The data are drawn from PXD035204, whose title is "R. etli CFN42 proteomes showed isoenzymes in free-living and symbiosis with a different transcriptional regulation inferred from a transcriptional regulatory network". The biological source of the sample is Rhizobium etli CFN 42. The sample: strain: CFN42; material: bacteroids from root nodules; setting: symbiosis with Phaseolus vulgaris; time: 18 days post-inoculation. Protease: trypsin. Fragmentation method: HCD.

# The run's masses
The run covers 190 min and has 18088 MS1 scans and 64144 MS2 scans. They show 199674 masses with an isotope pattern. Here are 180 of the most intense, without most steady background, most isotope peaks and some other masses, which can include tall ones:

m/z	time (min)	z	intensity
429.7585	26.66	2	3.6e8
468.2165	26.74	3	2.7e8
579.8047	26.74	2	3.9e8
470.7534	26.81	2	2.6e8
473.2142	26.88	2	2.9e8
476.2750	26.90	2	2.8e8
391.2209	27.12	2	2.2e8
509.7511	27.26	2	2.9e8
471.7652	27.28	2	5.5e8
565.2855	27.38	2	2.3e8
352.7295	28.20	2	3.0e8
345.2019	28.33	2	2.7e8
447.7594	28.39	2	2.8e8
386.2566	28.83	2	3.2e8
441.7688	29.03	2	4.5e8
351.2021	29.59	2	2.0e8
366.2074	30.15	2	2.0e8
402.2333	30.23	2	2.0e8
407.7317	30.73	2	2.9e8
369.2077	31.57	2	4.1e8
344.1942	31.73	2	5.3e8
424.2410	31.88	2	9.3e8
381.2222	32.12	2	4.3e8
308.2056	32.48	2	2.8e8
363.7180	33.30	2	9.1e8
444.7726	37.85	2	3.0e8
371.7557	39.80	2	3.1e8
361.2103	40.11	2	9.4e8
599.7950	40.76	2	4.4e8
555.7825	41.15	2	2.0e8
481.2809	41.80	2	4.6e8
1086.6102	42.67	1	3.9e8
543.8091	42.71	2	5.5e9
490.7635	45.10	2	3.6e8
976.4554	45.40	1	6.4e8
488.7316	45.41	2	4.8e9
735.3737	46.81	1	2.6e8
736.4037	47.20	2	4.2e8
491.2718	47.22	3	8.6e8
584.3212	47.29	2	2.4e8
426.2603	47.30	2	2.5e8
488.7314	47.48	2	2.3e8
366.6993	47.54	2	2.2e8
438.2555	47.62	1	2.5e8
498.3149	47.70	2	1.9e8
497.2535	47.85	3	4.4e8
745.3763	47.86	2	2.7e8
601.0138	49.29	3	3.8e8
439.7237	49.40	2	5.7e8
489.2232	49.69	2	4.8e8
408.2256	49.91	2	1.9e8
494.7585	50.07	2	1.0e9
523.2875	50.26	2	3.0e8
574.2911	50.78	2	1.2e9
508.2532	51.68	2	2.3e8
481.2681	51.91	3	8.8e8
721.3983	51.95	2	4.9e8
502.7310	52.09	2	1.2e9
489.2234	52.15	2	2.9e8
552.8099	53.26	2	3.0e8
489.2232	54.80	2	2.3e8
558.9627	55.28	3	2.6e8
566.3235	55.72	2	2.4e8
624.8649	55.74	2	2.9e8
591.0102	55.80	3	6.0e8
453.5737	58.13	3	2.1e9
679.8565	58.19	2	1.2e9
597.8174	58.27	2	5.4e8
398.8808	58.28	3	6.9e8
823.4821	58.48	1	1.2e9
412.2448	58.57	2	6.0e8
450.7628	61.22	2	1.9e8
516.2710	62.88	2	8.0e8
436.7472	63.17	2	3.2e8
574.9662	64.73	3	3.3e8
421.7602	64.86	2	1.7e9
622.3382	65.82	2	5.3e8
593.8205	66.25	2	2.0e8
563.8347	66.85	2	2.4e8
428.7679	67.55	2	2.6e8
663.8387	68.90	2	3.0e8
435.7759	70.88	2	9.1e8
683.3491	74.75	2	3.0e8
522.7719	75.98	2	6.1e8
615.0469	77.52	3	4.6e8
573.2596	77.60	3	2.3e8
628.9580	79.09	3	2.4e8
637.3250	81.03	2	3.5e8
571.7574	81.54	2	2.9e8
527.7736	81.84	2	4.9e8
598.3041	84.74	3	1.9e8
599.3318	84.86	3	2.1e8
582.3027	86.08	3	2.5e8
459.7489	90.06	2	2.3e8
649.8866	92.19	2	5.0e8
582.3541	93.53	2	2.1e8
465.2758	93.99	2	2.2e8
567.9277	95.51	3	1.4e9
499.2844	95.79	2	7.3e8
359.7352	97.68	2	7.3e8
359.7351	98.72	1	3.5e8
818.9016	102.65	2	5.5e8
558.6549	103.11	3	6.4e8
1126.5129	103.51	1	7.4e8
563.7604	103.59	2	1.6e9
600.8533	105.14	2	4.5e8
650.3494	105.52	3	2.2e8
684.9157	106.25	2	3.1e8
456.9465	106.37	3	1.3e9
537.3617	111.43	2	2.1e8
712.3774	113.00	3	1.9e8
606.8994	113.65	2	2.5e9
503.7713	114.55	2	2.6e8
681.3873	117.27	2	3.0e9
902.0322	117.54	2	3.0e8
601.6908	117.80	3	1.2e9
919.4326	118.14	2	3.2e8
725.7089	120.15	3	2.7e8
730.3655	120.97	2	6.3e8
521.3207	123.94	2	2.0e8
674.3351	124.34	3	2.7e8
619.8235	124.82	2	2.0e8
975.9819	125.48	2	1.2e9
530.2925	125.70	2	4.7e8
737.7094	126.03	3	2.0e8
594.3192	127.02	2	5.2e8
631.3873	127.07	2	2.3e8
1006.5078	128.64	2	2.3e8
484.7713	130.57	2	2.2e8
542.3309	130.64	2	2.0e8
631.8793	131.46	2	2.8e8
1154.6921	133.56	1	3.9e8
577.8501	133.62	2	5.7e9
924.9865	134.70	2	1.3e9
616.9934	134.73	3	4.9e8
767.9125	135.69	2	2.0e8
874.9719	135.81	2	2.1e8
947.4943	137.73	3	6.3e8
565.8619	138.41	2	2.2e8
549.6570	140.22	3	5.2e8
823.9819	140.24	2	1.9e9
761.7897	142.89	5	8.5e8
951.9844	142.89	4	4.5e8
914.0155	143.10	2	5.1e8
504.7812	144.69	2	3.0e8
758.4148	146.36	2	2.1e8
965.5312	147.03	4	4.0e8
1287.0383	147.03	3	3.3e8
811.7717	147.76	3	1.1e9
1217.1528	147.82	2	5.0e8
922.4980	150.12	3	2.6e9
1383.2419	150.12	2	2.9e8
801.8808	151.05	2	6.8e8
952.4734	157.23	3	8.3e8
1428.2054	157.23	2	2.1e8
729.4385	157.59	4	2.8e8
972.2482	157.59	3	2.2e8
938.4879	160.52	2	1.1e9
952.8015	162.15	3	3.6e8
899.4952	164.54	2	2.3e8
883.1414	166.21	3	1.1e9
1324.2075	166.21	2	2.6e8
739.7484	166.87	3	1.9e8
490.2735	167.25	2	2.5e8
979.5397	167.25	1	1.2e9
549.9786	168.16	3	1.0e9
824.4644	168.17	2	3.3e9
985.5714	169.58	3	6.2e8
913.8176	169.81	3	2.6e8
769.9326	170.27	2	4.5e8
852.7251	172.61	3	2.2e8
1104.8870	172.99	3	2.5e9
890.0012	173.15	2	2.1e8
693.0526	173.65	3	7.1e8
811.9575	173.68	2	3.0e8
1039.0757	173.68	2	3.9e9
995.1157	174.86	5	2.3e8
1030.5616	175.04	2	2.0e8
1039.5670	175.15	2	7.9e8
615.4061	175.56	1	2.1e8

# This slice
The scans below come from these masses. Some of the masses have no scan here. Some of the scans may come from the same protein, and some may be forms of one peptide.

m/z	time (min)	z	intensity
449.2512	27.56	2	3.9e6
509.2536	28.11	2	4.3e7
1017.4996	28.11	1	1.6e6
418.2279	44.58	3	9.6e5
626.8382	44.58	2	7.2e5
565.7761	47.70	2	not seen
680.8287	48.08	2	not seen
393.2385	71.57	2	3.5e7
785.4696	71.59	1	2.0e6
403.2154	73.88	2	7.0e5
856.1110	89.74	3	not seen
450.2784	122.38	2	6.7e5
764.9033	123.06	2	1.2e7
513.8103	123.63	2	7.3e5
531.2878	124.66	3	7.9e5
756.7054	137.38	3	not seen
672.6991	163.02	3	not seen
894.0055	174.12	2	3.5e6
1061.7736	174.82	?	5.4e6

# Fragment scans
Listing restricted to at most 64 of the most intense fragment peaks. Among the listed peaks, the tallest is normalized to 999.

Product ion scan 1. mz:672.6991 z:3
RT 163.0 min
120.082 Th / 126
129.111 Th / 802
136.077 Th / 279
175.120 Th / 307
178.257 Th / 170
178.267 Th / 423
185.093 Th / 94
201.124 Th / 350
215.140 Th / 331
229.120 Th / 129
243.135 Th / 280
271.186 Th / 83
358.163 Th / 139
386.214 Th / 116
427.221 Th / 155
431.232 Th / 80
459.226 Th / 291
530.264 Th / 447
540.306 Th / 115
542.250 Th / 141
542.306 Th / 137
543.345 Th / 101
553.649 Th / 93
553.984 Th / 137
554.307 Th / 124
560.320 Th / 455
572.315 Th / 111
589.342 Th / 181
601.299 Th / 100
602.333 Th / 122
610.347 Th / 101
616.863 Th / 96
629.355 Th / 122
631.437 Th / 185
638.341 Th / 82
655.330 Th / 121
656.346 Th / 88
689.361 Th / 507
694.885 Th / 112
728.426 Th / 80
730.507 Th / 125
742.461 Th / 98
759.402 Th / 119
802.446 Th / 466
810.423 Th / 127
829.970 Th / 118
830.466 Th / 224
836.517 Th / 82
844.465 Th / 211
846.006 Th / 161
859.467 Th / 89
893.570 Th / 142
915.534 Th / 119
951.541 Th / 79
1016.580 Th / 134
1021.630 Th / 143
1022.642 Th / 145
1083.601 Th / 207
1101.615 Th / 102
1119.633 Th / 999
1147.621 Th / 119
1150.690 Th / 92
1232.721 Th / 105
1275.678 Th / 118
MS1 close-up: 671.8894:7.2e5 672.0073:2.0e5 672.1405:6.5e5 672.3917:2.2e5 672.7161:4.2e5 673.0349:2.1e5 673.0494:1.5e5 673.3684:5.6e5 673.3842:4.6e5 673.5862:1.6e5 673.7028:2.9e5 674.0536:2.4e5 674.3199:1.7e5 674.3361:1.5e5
Match: LEDPSLEIPADLLQHVAR - 99%
Fragment annotation: 175.120 y1, 215.140 a2, 243.135 b2, 358.163 b3, 427.221 internal PSLE, 540.306 internal PSLEI, 542.250 b5, 553.649 y15^3, 553.984 y15^3 isotope, 560.320 y10^2, 610.347 y5, 616.863 y11^2, 655.330 b6, 829.970 y15^2, 830.466 y15^2 isotope, 836.517 y7, 951.541 y8, 1101.615 y10-18, 1119.633 y10, 1232.721 y11

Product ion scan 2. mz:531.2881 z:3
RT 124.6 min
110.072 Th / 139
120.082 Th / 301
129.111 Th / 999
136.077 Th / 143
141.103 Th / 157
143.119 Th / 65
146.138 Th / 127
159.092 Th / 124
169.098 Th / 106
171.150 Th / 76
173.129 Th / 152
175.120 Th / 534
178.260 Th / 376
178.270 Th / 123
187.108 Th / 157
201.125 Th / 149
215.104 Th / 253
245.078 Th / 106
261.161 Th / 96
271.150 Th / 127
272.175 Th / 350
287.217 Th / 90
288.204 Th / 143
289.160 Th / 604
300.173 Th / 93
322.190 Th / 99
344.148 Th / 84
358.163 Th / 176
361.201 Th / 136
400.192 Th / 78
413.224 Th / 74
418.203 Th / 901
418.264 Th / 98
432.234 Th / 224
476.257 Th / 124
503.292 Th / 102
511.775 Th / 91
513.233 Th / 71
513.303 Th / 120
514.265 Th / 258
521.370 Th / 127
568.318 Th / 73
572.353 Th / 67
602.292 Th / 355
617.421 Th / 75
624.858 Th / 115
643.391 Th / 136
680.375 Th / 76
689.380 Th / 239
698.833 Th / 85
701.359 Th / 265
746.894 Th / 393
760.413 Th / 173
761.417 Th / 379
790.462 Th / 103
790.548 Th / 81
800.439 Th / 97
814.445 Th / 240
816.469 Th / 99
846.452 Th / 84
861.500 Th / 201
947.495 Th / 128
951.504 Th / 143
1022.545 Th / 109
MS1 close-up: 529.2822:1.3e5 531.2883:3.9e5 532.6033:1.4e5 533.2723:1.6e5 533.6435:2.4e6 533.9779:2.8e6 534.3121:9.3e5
Match: VDELLAHLVGSGEPR - 99%
Fragment annotation: 110.072 immonium H, 175.120 y1, 187.108 a2, 215.104 b2, 272.175 y2, 322.190 internal LAH, 344.148 b3, 358.163 internal DEL, 476.257 y9^2, 511.775 y10^2, 568.318 y11^2, 602.292 y6, 624.858 y12^2, 680.375 y13-18^2, 689.380 y13^2, 701.359 y7, 746.894 y14^2, 814.445 y8, 951.504 y9, 1022.545 y10

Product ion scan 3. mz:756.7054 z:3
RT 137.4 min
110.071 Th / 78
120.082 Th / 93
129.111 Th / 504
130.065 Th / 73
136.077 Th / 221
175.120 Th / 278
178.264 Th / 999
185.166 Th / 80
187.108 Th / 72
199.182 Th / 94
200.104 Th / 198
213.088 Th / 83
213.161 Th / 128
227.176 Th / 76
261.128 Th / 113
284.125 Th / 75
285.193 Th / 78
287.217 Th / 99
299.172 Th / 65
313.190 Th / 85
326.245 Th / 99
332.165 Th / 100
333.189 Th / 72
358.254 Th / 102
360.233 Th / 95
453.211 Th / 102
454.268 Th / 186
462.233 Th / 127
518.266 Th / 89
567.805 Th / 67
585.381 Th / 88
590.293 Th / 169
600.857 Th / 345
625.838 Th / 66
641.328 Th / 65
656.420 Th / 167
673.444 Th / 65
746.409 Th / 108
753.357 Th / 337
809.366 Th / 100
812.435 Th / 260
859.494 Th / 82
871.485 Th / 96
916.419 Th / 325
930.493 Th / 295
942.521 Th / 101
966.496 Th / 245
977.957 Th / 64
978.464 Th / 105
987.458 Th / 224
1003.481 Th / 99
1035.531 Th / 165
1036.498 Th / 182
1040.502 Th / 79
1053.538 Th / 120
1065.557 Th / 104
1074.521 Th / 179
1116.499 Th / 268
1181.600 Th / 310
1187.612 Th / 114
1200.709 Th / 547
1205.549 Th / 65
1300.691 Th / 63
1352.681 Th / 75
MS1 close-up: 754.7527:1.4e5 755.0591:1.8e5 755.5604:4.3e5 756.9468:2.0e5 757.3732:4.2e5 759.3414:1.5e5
Match: YVAHLDLPGSVEAYYQETGR - 99%
Fragment annotation: 110.071 immonium H, 136.077 immonium Y, 175.120 y1, 333.189 y3, 462.233 y4, 518.266 b10-18^2, 567.805 b11-18^2, 590.293 y5, 641.328 b12^2, 753.357 y6, 812.435 b7, 916.419 y7, 966.496 b9, 987.458 y8, 1003.481 y18^2, 1035.531 b10-18, 1053.538 b10, 1116.499 y9, 1352.681 b13

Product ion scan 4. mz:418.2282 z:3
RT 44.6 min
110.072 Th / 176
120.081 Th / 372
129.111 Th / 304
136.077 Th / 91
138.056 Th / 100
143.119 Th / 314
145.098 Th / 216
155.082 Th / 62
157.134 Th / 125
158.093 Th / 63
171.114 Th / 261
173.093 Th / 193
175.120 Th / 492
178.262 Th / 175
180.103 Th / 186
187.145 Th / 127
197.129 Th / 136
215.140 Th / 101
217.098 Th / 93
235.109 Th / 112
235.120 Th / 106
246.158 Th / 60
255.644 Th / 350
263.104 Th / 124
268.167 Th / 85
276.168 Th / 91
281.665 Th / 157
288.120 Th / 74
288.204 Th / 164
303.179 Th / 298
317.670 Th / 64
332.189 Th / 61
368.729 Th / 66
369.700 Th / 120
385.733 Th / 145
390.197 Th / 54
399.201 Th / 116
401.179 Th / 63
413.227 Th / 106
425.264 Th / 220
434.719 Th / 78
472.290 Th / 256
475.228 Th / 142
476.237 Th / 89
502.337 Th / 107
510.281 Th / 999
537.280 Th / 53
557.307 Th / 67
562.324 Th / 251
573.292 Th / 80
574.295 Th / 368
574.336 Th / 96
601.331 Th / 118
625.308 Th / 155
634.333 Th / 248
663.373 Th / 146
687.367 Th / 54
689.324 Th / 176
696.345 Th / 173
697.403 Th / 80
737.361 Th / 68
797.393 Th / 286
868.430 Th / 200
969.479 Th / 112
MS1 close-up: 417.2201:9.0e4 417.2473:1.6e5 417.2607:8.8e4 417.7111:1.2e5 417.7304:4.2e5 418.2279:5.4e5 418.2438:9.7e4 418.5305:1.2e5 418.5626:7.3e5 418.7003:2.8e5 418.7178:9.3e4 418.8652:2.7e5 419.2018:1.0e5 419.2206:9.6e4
Match: VALTATADPHTR - 99%
Fragment annotation: 110.072 immonium H, 143.119 a2, 158.093 y1-17, 171.114 b2, 175.120 y1, 255.644 y4^2, 276.168 y2, 288.120 internal TAD, 390.197 y7-18^2, 399.201 y7^2, 413.227 y3, 434.719 y8^2, 476.237 y9-18^2, 510.281 y4, 625.308 y5, 696.345 y6, 797.393 y7, 868.430 y8, 969.479 y9

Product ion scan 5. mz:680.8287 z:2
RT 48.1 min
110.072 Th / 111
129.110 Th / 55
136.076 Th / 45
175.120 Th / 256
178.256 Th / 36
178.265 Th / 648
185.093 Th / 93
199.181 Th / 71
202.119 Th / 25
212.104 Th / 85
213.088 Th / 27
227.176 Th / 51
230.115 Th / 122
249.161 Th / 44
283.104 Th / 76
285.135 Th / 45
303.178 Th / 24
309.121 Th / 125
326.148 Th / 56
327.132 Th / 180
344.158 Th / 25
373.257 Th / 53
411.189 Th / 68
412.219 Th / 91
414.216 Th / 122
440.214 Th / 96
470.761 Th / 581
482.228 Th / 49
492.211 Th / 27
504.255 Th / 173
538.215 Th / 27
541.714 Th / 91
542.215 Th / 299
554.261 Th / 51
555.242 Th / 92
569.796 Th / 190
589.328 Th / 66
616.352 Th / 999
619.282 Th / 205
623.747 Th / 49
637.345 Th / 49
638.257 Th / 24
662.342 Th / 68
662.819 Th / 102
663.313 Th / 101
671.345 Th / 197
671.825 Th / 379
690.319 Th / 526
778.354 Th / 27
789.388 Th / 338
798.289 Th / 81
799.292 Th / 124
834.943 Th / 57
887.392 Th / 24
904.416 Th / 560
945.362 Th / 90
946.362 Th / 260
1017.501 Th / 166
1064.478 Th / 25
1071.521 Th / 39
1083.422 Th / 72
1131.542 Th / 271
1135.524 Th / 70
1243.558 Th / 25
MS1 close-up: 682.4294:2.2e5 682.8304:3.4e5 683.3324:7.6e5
Match: QTNLDVADNSGAR - 99%
Fragment annotation: 175.120 y1, 202.119 a2, 212.104 b2-18, 213.088 b2-17, 230.115 b2, 303.178 y3, 326.148 b3-18, 327.132 b3-17, 344.158 b3, 440.214 b4-17, 504.255 y5, 554.261 b5-18, 555.242 b5-17, 619.282 y6, 671.345 b6, 671.825 precursor-18^2, 690.319 y7, 789.388 y8, 887.392 y9-17, 904.416 y9, 1017.501 y10, 1131.542 y11

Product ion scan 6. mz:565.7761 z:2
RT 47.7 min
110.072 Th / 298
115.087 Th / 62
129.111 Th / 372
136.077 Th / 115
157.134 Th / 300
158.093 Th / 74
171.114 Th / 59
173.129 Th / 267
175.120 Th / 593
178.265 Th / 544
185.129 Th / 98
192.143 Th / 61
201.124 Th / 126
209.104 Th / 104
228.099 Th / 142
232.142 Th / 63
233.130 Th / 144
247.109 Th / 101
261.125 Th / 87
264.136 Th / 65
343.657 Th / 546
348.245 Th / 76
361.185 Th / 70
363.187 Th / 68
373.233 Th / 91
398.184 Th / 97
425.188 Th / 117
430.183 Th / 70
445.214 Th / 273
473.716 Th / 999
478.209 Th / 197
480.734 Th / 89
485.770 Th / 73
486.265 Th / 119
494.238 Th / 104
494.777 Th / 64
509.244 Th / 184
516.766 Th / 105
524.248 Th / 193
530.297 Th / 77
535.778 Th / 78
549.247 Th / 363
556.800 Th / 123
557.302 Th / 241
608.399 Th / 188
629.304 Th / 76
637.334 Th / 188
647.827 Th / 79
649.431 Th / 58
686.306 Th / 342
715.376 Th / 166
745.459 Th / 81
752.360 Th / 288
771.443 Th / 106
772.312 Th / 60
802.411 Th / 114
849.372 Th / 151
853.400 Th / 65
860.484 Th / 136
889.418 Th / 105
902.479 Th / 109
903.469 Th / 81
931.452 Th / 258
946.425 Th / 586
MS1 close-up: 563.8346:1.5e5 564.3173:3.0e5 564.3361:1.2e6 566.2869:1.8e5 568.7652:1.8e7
Match: ALPYHAGMDR - 99%
Fragment annotation: 110.072 immonium H, 136.077 immonium Y, 157.134 a2, 158.093 y1-17, 175.120 y1, 185.129 b2, 209.104 internal HA, 233.130 internal PY-28, 261.125 internal PY, 343.657 y6^2, 398.184 internal PYH, 425.188 y7^2, 473.716 y8^2, 478.209 y4, 549.247 y5, 686.306 y6, 849.372 y7, 946.425 y8

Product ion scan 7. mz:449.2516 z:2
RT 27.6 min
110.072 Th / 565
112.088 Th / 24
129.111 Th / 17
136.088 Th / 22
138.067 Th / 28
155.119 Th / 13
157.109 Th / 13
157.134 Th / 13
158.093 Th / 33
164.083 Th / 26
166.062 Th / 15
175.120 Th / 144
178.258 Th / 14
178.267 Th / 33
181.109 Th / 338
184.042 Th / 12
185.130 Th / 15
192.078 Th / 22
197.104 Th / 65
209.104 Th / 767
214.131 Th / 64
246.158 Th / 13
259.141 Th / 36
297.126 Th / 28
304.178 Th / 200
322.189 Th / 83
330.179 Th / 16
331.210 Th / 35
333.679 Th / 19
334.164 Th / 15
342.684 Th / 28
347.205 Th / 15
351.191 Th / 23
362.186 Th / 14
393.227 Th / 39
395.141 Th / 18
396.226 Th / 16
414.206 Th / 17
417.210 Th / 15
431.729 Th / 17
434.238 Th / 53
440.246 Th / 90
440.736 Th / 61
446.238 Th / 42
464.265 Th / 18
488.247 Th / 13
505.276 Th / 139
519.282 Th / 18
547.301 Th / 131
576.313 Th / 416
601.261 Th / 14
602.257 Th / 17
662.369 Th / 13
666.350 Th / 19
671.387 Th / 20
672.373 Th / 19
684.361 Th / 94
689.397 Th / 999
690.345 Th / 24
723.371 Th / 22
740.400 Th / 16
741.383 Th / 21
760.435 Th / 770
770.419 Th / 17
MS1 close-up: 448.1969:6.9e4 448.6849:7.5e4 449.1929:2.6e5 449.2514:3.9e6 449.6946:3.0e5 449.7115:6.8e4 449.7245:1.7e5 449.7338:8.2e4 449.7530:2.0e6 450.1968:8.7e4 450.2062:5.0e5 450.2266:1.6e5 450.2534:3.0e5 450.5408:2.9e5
Match: HALAASATR - 99%
Fragment annotation: 110.072 immonium H, 112.088 immonium R-17, 157.109 y1-18, 157.134 internal AL-28, 158.093 y1-17, 175.120 y1, 181.109 a2, 185.130 internal AL, 209.104 b2, 259.141 y2-17, 304.178 b3-18, 322.189 b3, 330.179 y3-17, 347.205 y3, 393.227 b4, 417.210 y4-17, 434.238 y4, 440.246 precursor-18^2, 440.736 precursor-17^2, 464.265 b5, 488.247 y5-17, 505.276 y5, 576.313 y6, 671.387 y7-18, 672.373 y7-17, 689.397 y7, 760.435 y8
Probable second peptide in the scan: GRHPAFGR (2+), giving 214.131 b2, 351.191 b3, 519.282 b5, 547.301 y5, 666.350 b6, 684.361 y6, 723.371 b7

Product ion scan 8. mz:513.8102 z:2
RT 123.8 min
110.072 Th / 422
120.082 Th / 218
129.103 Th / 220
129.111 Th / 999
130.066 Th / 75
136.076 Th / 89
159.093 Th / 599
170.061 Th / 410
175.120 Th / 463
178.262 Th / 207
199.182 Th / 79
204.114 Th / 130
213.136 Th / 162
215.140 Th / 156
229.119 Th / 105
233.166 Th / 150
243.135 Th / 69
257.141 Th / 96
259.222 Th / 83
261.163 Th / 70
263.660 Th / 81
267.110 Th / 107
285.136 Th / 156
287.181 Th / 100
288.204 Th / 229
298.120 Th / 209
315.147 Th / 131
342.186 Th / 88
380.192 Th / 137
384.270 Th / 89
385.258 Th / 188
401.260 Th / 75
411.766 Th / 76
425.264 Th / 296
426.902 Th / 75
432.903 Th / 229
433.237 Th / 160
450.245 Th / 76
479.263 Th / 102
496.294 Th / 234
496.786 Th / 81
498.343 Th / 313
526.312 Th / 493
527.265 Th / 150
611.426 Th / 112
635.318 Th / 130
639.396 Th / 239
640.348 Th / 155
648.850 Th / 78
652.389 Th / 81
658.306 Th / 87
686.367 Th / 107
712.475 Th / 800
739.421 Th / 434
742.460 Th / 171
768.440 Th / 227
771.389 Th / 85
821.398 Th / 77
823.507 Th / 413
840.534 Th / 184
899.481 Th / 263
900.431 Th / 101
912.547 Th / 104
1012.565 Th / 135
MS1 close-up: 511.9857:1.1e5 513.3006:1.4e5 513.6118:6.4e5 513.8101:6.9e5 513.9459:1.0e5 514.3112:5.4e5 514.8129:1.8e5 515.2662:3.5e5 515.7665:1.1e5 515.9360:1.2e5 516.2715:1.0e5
Match: WQTLPIIR - 99%
Fragment annotation: 159.093 immonium W, 175.120 y1, 288.204 y2, 298.120 b2-17, 315.147 b2, 411.766 y7-18^2, 498.343 y4, 611.426 y5, 712.475 y6, 739.421 b6, 823.507 y7-17, 840.534 y7

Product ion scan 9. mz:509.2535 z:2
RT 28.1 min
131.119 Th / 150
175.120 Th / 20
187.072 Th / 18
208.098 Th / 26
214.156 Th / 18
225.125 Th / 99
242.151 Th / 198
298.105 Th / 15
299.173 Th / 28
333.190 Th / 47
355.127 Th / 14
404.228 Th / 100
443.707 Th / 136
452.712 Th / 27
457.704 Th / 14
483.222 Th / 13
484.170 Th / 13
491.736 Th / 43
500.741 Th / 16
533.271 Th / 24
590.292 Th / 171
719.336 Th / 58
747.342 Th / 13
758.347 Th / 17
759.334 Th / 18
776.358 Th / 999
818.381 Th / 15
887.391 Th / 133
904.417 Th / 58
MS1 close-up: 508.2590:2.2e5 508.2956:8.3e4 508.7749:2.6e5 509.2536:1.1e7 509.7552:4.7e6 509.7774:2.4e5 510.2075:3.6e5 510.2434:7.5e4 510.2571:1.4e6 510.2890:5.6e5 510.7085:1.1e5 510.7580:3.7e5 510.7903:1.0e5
Match: LQGEGEAGTR - 99%
Fragment annotation: 175.120 y1, 187.072 internal GE, 214.156 a2, 225.125 b2-17, 242.151 b2, 299.173 b3, 333.190 y3, 404.228 y4, 443.707 y9-18^2, 452.712 y9^2, 500.741 precursor-17^2, 533.271 y5, 590.292 y6, 719.336 y7, 758.347 y8-18, 759.334 y8-17, 776.358 y8, 887.391 y9-17, 904.417 y9

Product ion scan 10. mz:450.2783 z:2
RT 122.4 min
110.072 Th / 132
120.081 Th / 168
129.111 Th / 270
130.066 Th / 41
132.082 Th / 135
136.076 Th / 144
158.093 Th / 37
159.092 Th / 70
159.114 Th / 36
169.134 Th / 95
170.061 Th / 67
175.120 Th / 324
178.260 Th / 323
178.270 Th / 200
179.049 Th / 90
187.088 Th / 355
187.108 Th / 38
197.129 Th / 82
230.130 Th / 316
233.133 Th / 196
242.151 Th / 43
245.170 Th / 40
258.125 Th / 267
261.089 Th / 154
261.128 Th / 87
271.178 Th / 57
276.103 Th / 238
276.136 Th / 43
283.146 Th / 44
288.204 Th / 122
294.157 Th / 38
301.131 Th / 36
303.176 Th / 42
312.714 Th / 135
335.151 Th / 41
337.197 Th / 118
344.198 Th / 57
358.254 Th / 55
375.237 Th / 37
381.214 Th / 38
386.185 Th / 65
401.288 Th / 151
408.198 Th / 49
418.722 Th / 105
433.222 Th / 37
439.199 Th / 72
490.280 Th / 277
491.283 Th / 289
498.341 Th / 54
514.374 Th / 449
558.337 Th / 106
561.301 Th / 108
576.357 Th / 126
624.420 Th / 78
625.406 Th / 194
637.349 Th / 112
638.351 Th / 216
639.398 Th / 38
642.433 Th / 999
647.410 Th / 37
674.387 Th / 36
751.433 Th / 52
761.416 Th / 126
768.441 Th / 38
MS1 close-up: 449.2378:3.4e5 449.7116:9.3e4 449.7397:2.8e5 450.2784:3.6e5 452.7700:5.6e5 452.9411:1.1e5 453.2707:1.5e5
Match: AWQLILR - 99%
Fragment annotation: 158.093 y1-17, 159.092 immonium W, 175.120 y1, 230.130 a2, 258.125 b2, 271.178 y2-17, 288.204 y2, 386.185 b3, 401.288 y3, 514.374 y4, 625.406 y5-17, 642.433 y5

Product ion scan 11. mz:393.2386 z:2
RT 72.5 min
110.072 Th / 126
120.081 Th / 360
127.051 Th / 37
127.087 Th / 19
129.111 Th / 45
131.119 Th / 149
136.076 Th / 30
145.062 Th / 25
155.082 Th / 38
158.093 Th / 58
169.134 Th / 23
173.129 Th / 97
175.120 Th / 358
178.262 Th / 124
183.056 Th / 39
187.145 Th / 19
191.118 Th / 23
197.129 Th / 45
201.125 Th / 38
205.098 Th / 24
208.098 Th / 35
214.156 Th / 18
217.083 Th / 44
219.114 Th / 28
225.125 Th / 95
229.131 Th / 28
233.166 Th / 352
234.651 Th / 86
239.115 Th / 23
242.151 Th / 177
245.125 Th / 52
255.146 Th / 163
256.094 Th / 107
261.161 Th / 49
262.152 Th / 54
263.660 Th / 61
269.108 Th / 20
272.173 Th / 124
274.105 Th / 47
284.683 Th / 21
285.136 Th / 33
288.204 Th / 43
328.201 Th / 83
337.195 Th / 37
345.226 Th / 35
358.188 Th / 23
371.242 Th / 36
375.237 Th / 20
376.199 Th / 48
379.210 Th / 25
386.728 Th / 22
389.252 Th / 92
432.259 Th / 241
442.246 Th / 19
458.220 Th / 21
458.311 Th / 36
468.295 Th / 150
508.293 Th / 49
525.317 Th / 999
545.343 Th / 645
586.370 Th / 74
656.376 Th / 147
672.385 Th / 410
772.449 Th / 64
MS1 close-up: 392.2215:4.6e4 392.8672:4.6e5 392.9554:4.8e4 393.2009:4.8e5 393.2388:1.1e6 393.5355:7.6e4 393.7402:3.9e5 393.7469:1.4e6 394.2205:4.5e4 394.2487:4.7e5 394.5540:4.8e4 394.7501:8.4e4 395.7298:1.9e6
Match: IFGPVPR - 99%
Fragment annotation: 120.081 immonium F, 127.087 internal GP-28, 155.082 internal GP, 158.093 y1-17, 169.134 internal PV-28, 175.120 y1, 197.129 internal PV, 205.098 internal FG, 233.166 a2, 234.651 y4^2, 255.146 y2-17, 261.161 b2, 272.173 y2, 371.242 y3, 468.295 y4, 508.293 y5-17, 525.317 y5, 672.385 y6

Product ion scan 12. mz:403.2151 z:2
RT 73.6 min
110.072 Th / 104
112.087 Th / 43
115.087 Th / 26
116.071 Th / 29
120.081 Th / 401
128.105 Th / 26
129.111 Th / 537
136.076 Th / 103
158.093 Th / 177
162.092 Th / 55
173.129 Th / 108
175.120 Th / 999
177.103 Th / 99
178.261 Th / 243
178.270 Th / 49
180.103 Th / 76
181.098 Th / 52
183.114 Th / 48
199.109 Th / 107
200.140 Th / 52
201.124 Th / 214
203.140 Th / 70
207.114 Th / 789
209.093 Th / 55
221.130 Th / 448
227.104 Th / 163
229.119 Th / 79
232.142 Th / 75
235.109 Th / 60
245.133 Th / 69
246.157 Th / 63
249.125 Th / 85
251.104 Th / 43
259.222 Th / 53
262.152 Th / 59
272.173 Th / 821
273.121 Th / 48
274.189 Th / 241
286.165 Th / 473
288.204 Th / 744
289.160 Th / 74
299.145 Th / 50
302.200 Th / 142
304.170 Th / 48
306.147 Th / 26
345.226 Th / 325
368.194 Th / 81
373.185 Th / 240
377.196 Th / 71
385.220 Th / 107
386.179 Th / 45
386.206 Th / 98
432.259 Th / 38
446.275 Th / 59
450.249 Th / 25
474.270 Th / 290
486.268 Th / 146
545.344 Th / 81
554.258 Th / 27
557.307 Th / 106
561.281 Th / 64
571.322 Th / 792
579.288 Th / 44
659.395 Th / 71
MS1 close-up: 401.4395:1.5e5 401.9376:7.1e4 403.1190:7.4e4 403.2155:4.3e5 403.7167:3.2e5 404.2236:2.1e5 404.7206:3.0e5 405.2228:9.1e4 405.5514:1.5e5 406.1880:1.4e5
Match: SFPEIGR - 70%
Fragment annotation: 112.087 immonium R-17, 120.081 immonium F, 158.093 y1-17, 175.120 y1, 199.109 internal PE-28, 207.114 a2, 209.093 internal PE-18, 227.104 internal PE, 232.142 y2, 235.109 b2, 286.165 y5^2, 304.170 a3, 345.226 y3, 474.270 y4, 571.322 y5

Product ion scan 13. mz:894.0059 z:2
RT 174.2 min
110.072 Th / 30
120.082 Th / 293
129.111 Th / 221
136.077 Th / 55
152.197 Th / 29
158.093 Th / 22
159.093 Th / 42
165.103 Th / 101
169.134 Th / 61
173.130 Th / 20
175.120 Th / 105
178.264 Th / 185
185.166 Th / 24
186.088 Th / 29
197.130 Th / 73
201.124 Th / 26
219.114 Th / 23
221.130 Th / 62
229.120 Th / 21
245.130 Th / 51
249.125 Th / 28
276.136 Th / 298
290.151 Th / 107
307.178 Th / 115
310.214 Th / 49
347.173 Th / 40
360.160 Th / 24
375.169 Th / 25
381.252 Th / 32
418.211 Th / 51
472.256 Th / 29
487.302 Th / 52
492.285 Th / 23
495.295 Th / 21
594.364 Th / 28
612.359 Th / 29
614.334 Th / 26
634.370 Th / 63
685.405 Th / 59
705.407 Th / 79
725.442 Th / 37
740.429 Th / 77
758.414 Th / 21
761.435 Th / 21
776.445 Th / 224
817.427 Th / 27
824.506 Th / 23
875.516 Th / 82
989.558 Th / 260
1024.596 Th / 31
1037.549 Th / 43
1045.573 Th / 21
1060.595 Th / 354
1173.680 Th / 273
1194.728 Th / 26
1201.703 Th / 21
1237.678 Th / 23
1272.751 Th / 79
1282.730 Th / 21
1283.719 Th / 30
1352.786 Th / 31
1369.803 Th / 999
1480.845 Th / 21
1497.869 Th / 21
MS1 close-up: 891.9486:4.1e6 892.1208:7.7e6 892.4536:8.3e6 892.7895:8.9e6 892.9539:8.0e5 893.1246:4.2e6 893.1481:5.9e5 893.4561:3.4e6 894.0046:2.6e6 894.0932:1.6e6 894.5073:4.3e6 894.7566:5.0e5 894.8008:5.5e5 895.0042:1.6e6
Match: AAFQPVLANVAAFGAALR - 99%
Fragment annotation: 120.082 immonium F, 158.093 y1-17, 169.134 internal PV-28, 175.120 y1, 186.088 internal AN, 197.130 internal PV, 219.114 internal AF, 276.136 internal FQ, 290.151 b3, 310.214 internal PVL, 347.173 internal AFQ, 381.252 internal PVLA, 418.211 b4, 472.256 internal FQPV, 487.302 y5, 495.295 internal PVLAN, 594.364 internal PVLANV, 614.334 b6, 634.370 y6, 685.405 y14^2, 705.407 y7, 776.445 y8, 875.516 y9, 989.558 y10, 1060.595 y11, 1173.680 y12, 1272.751 y13, 1352.786 y14-17, 1369.803 y14, 1480.845 y15-17, 1497.869 y15

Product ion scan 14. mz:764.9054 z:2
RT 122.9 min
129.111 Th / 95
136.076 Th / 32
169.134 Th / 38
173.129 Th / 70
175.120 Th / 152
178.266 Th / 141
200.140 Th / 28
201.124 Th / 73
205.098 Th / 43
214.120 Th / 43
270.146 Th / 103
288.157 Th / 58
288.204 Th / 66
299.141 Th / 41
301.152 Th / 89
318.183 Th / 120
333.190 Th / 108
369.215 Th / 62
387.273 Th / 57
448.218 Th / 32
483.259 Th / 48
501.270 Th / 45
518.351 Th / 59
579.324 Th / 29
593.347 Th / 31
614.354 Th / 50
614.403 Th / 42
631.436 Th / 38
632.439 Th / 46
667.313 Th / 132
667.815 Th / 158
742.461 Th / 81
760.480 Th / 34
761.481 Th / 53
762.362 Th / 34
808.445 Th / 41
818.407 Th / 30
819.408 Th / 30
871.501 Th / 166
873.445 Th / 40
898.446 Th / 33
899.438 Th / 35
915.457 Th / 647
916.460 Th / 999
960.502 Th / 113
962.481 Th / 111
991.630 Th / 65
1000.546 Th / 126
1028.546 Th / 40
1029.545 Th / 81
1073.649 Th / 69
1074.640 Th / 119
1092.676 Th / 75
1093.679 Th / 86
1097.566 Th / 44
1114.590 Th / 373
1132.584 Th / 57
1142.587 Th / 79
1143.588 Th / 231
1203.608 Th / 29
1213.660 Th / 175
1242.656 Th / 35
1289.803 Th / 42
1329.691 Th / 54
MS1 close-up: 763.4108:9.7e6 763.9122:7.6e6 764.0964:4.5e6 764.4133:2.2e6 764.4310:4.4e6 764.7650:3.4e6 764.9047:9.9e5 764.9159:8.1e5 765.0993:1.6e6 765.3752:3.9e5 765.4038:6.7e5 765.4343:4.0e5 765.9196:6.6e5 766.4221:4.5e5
Match: SLSVNIPAGIEDGTR - 99%
Fragment annotation: 173.129 a2, 175.120 y1, 201.124 b2, 270.146 b3-18, 288.157 b3, 301.152 internal SVN, 333.190 y3, 369.215 b4-18, 448.218 y4, 483.259 b5-18, 501.270 b5, 614.354 b6, 818.407 y8, 819.408 y8 isotope, 915.457 y9, 1028.546 y10, 1142.587 y11

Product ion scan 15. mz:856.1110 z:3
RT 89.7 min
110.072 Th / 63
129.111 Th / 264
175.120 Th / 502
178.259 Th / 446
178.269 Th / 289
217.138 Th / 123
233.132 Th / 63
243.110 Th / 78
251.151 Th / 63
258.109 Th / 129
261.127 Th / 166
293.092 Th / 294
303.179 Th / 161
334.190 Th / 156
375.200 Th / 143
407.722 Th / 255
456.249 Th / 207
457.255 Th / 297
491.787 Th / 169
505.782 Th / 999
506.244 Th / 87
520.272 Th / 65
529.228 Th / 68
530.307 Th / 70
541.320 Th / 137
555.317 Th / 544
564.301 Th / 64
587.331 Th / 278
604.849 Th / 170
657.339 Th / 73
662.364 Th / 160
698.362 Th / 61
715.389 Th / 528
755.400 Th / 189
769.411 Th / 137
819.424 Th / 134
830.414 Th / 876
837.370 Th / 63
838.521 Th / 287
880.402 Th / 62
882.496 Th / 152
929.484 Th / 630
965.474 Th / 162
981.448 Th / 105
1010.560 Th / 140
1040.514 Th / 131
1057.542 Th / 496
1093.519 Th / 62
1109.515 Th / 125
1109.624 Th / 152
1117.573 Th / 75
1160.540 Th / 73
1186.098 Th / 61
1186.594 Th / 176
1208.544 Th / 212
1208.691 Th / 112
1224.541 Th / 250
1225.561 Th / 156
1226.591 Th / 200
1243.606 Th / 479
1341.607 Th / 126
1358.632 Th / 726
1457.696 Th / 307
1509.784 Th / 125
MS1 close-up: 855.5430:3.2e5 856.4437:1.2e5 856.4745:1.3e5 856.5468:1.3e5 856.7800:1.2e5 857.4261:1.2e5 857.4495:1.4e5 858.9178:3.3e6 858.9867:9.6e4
Match: VPHLQGHLQVVDGEQVDQGNLQR - 99%
Fragment annotation: 110.072 immonium H, 175.120 y1, 251.151 internal HL, 258.109 internal EQ, 303.179 y2, 334.190 b3, 505.782 b9^2, 520.272 y9-18^2, 530.307 y4, 555.317 b10^2, 587.331 y5, 604.849 b11^2, 662.364 b12^2, 698.362 y6-17, 715.389 y6, 755.400 b14^2, 769.411 b7, 819.424 b15^2, 830.414 y7, 882.496 b8, 929.484 y8, 1010.560 b9, 1040.514 y9-17, 1057.542 y9, 1109.624 b10, 1186.594 y10, 1208.691 b11, 1226.591 y11-17, 1243.606 y11, 1341.607 y12-17, 1358.632 y12, 1457.696 y13, 1509.784 b14

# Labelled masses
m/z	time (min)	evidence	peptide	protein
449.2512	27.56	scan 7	HALAASATR	Probable aspartate aminotransferase protein (Q2K256)
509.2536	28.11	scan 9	LQGEGEAGTR	dnaJ
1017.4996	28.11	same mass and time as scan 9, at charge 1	LQGEGEAGTR	dnaJ
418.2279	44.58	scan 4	VALTATADPHTR	recQ
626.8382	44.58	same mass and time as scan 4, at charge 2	VALTATADPHTR	recQ
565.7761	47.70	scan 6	ALPYHAGMDR	recQ
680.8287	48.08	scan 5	QTNLDVADNSGAR	rplN
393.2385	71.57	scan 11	IFGPVPR	rplN
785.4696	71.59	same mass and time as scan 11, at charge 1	IFGPVPR	rplN
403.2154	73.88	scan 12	SFPEIGR (uncertain)	dnaA, if the peptide is right
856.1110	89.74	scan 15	VPHLQGHLQVVDGEQVDQGNLQR	Hypothetical conserved protein (Q2K2A4)
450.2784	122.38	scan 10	AWQLILR	Probable aspartate aminotransferase protein (Q2K256)
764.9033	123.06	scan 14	SLSVNIPAGIEDGTR	dnaJ
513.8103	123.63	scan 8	WQTLPIIR	Hypothetical conserved protein (Q2K2A4)
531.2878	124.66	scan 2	VDELLAHLVGSGEPR	dnaA
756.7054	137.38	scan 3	YVAHLDLPGSVEAYYQETGR	recQ
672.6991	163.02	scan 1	LEDPSLEIPADLLQHVAR	dnaA
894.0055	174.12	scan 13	AAFQPVLANVAAFGAALR	Probable aspartate aminotransferase protein (Q2K256)
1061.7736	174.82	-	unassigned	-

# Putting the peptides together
- Scans 1 and 2: 2 peptides of Chromosomal replication initiator protein DnaA (dnaA, Q2KDA6). These scans cover residues 359-376 and 407-421 of its 516 residues. Scan 12 may belong here too.
- Scans 3, 4 and 6: 3 peptides of DNA helicase RecQ (recQ, Q2K616). These scans cover residues 189-200, 274-283 and 318-337 of its 622 residues.
- Scans 5 and 11: 2 peptides of Large ribosomal subunit protein uL14 (rplN, Q2K9K6). These scans cover residues 5-17 and 98-104 of its 122 residues.
- Scans 7, 10 and 13: 3 peptides of Probable aspartate aminotransferase protein (RHE_PB00131, Q2K256). These scans cover residues 189-195, 251-259 and 326-343 of its 364 residues.
- Scans 8 and 15: 2 peptides of Hypothetical conserved protein (RHE_PA00014, Q2K2A4). These scans cover residues 222-244 and 280-287 of its 514 residues.
- Scans 9 and 14: 2 peptides of Chaperone protein DnaJ (dnaJ, Q2KDW7). These scans cover residues 216-230 and 233-242 of its 375 residues.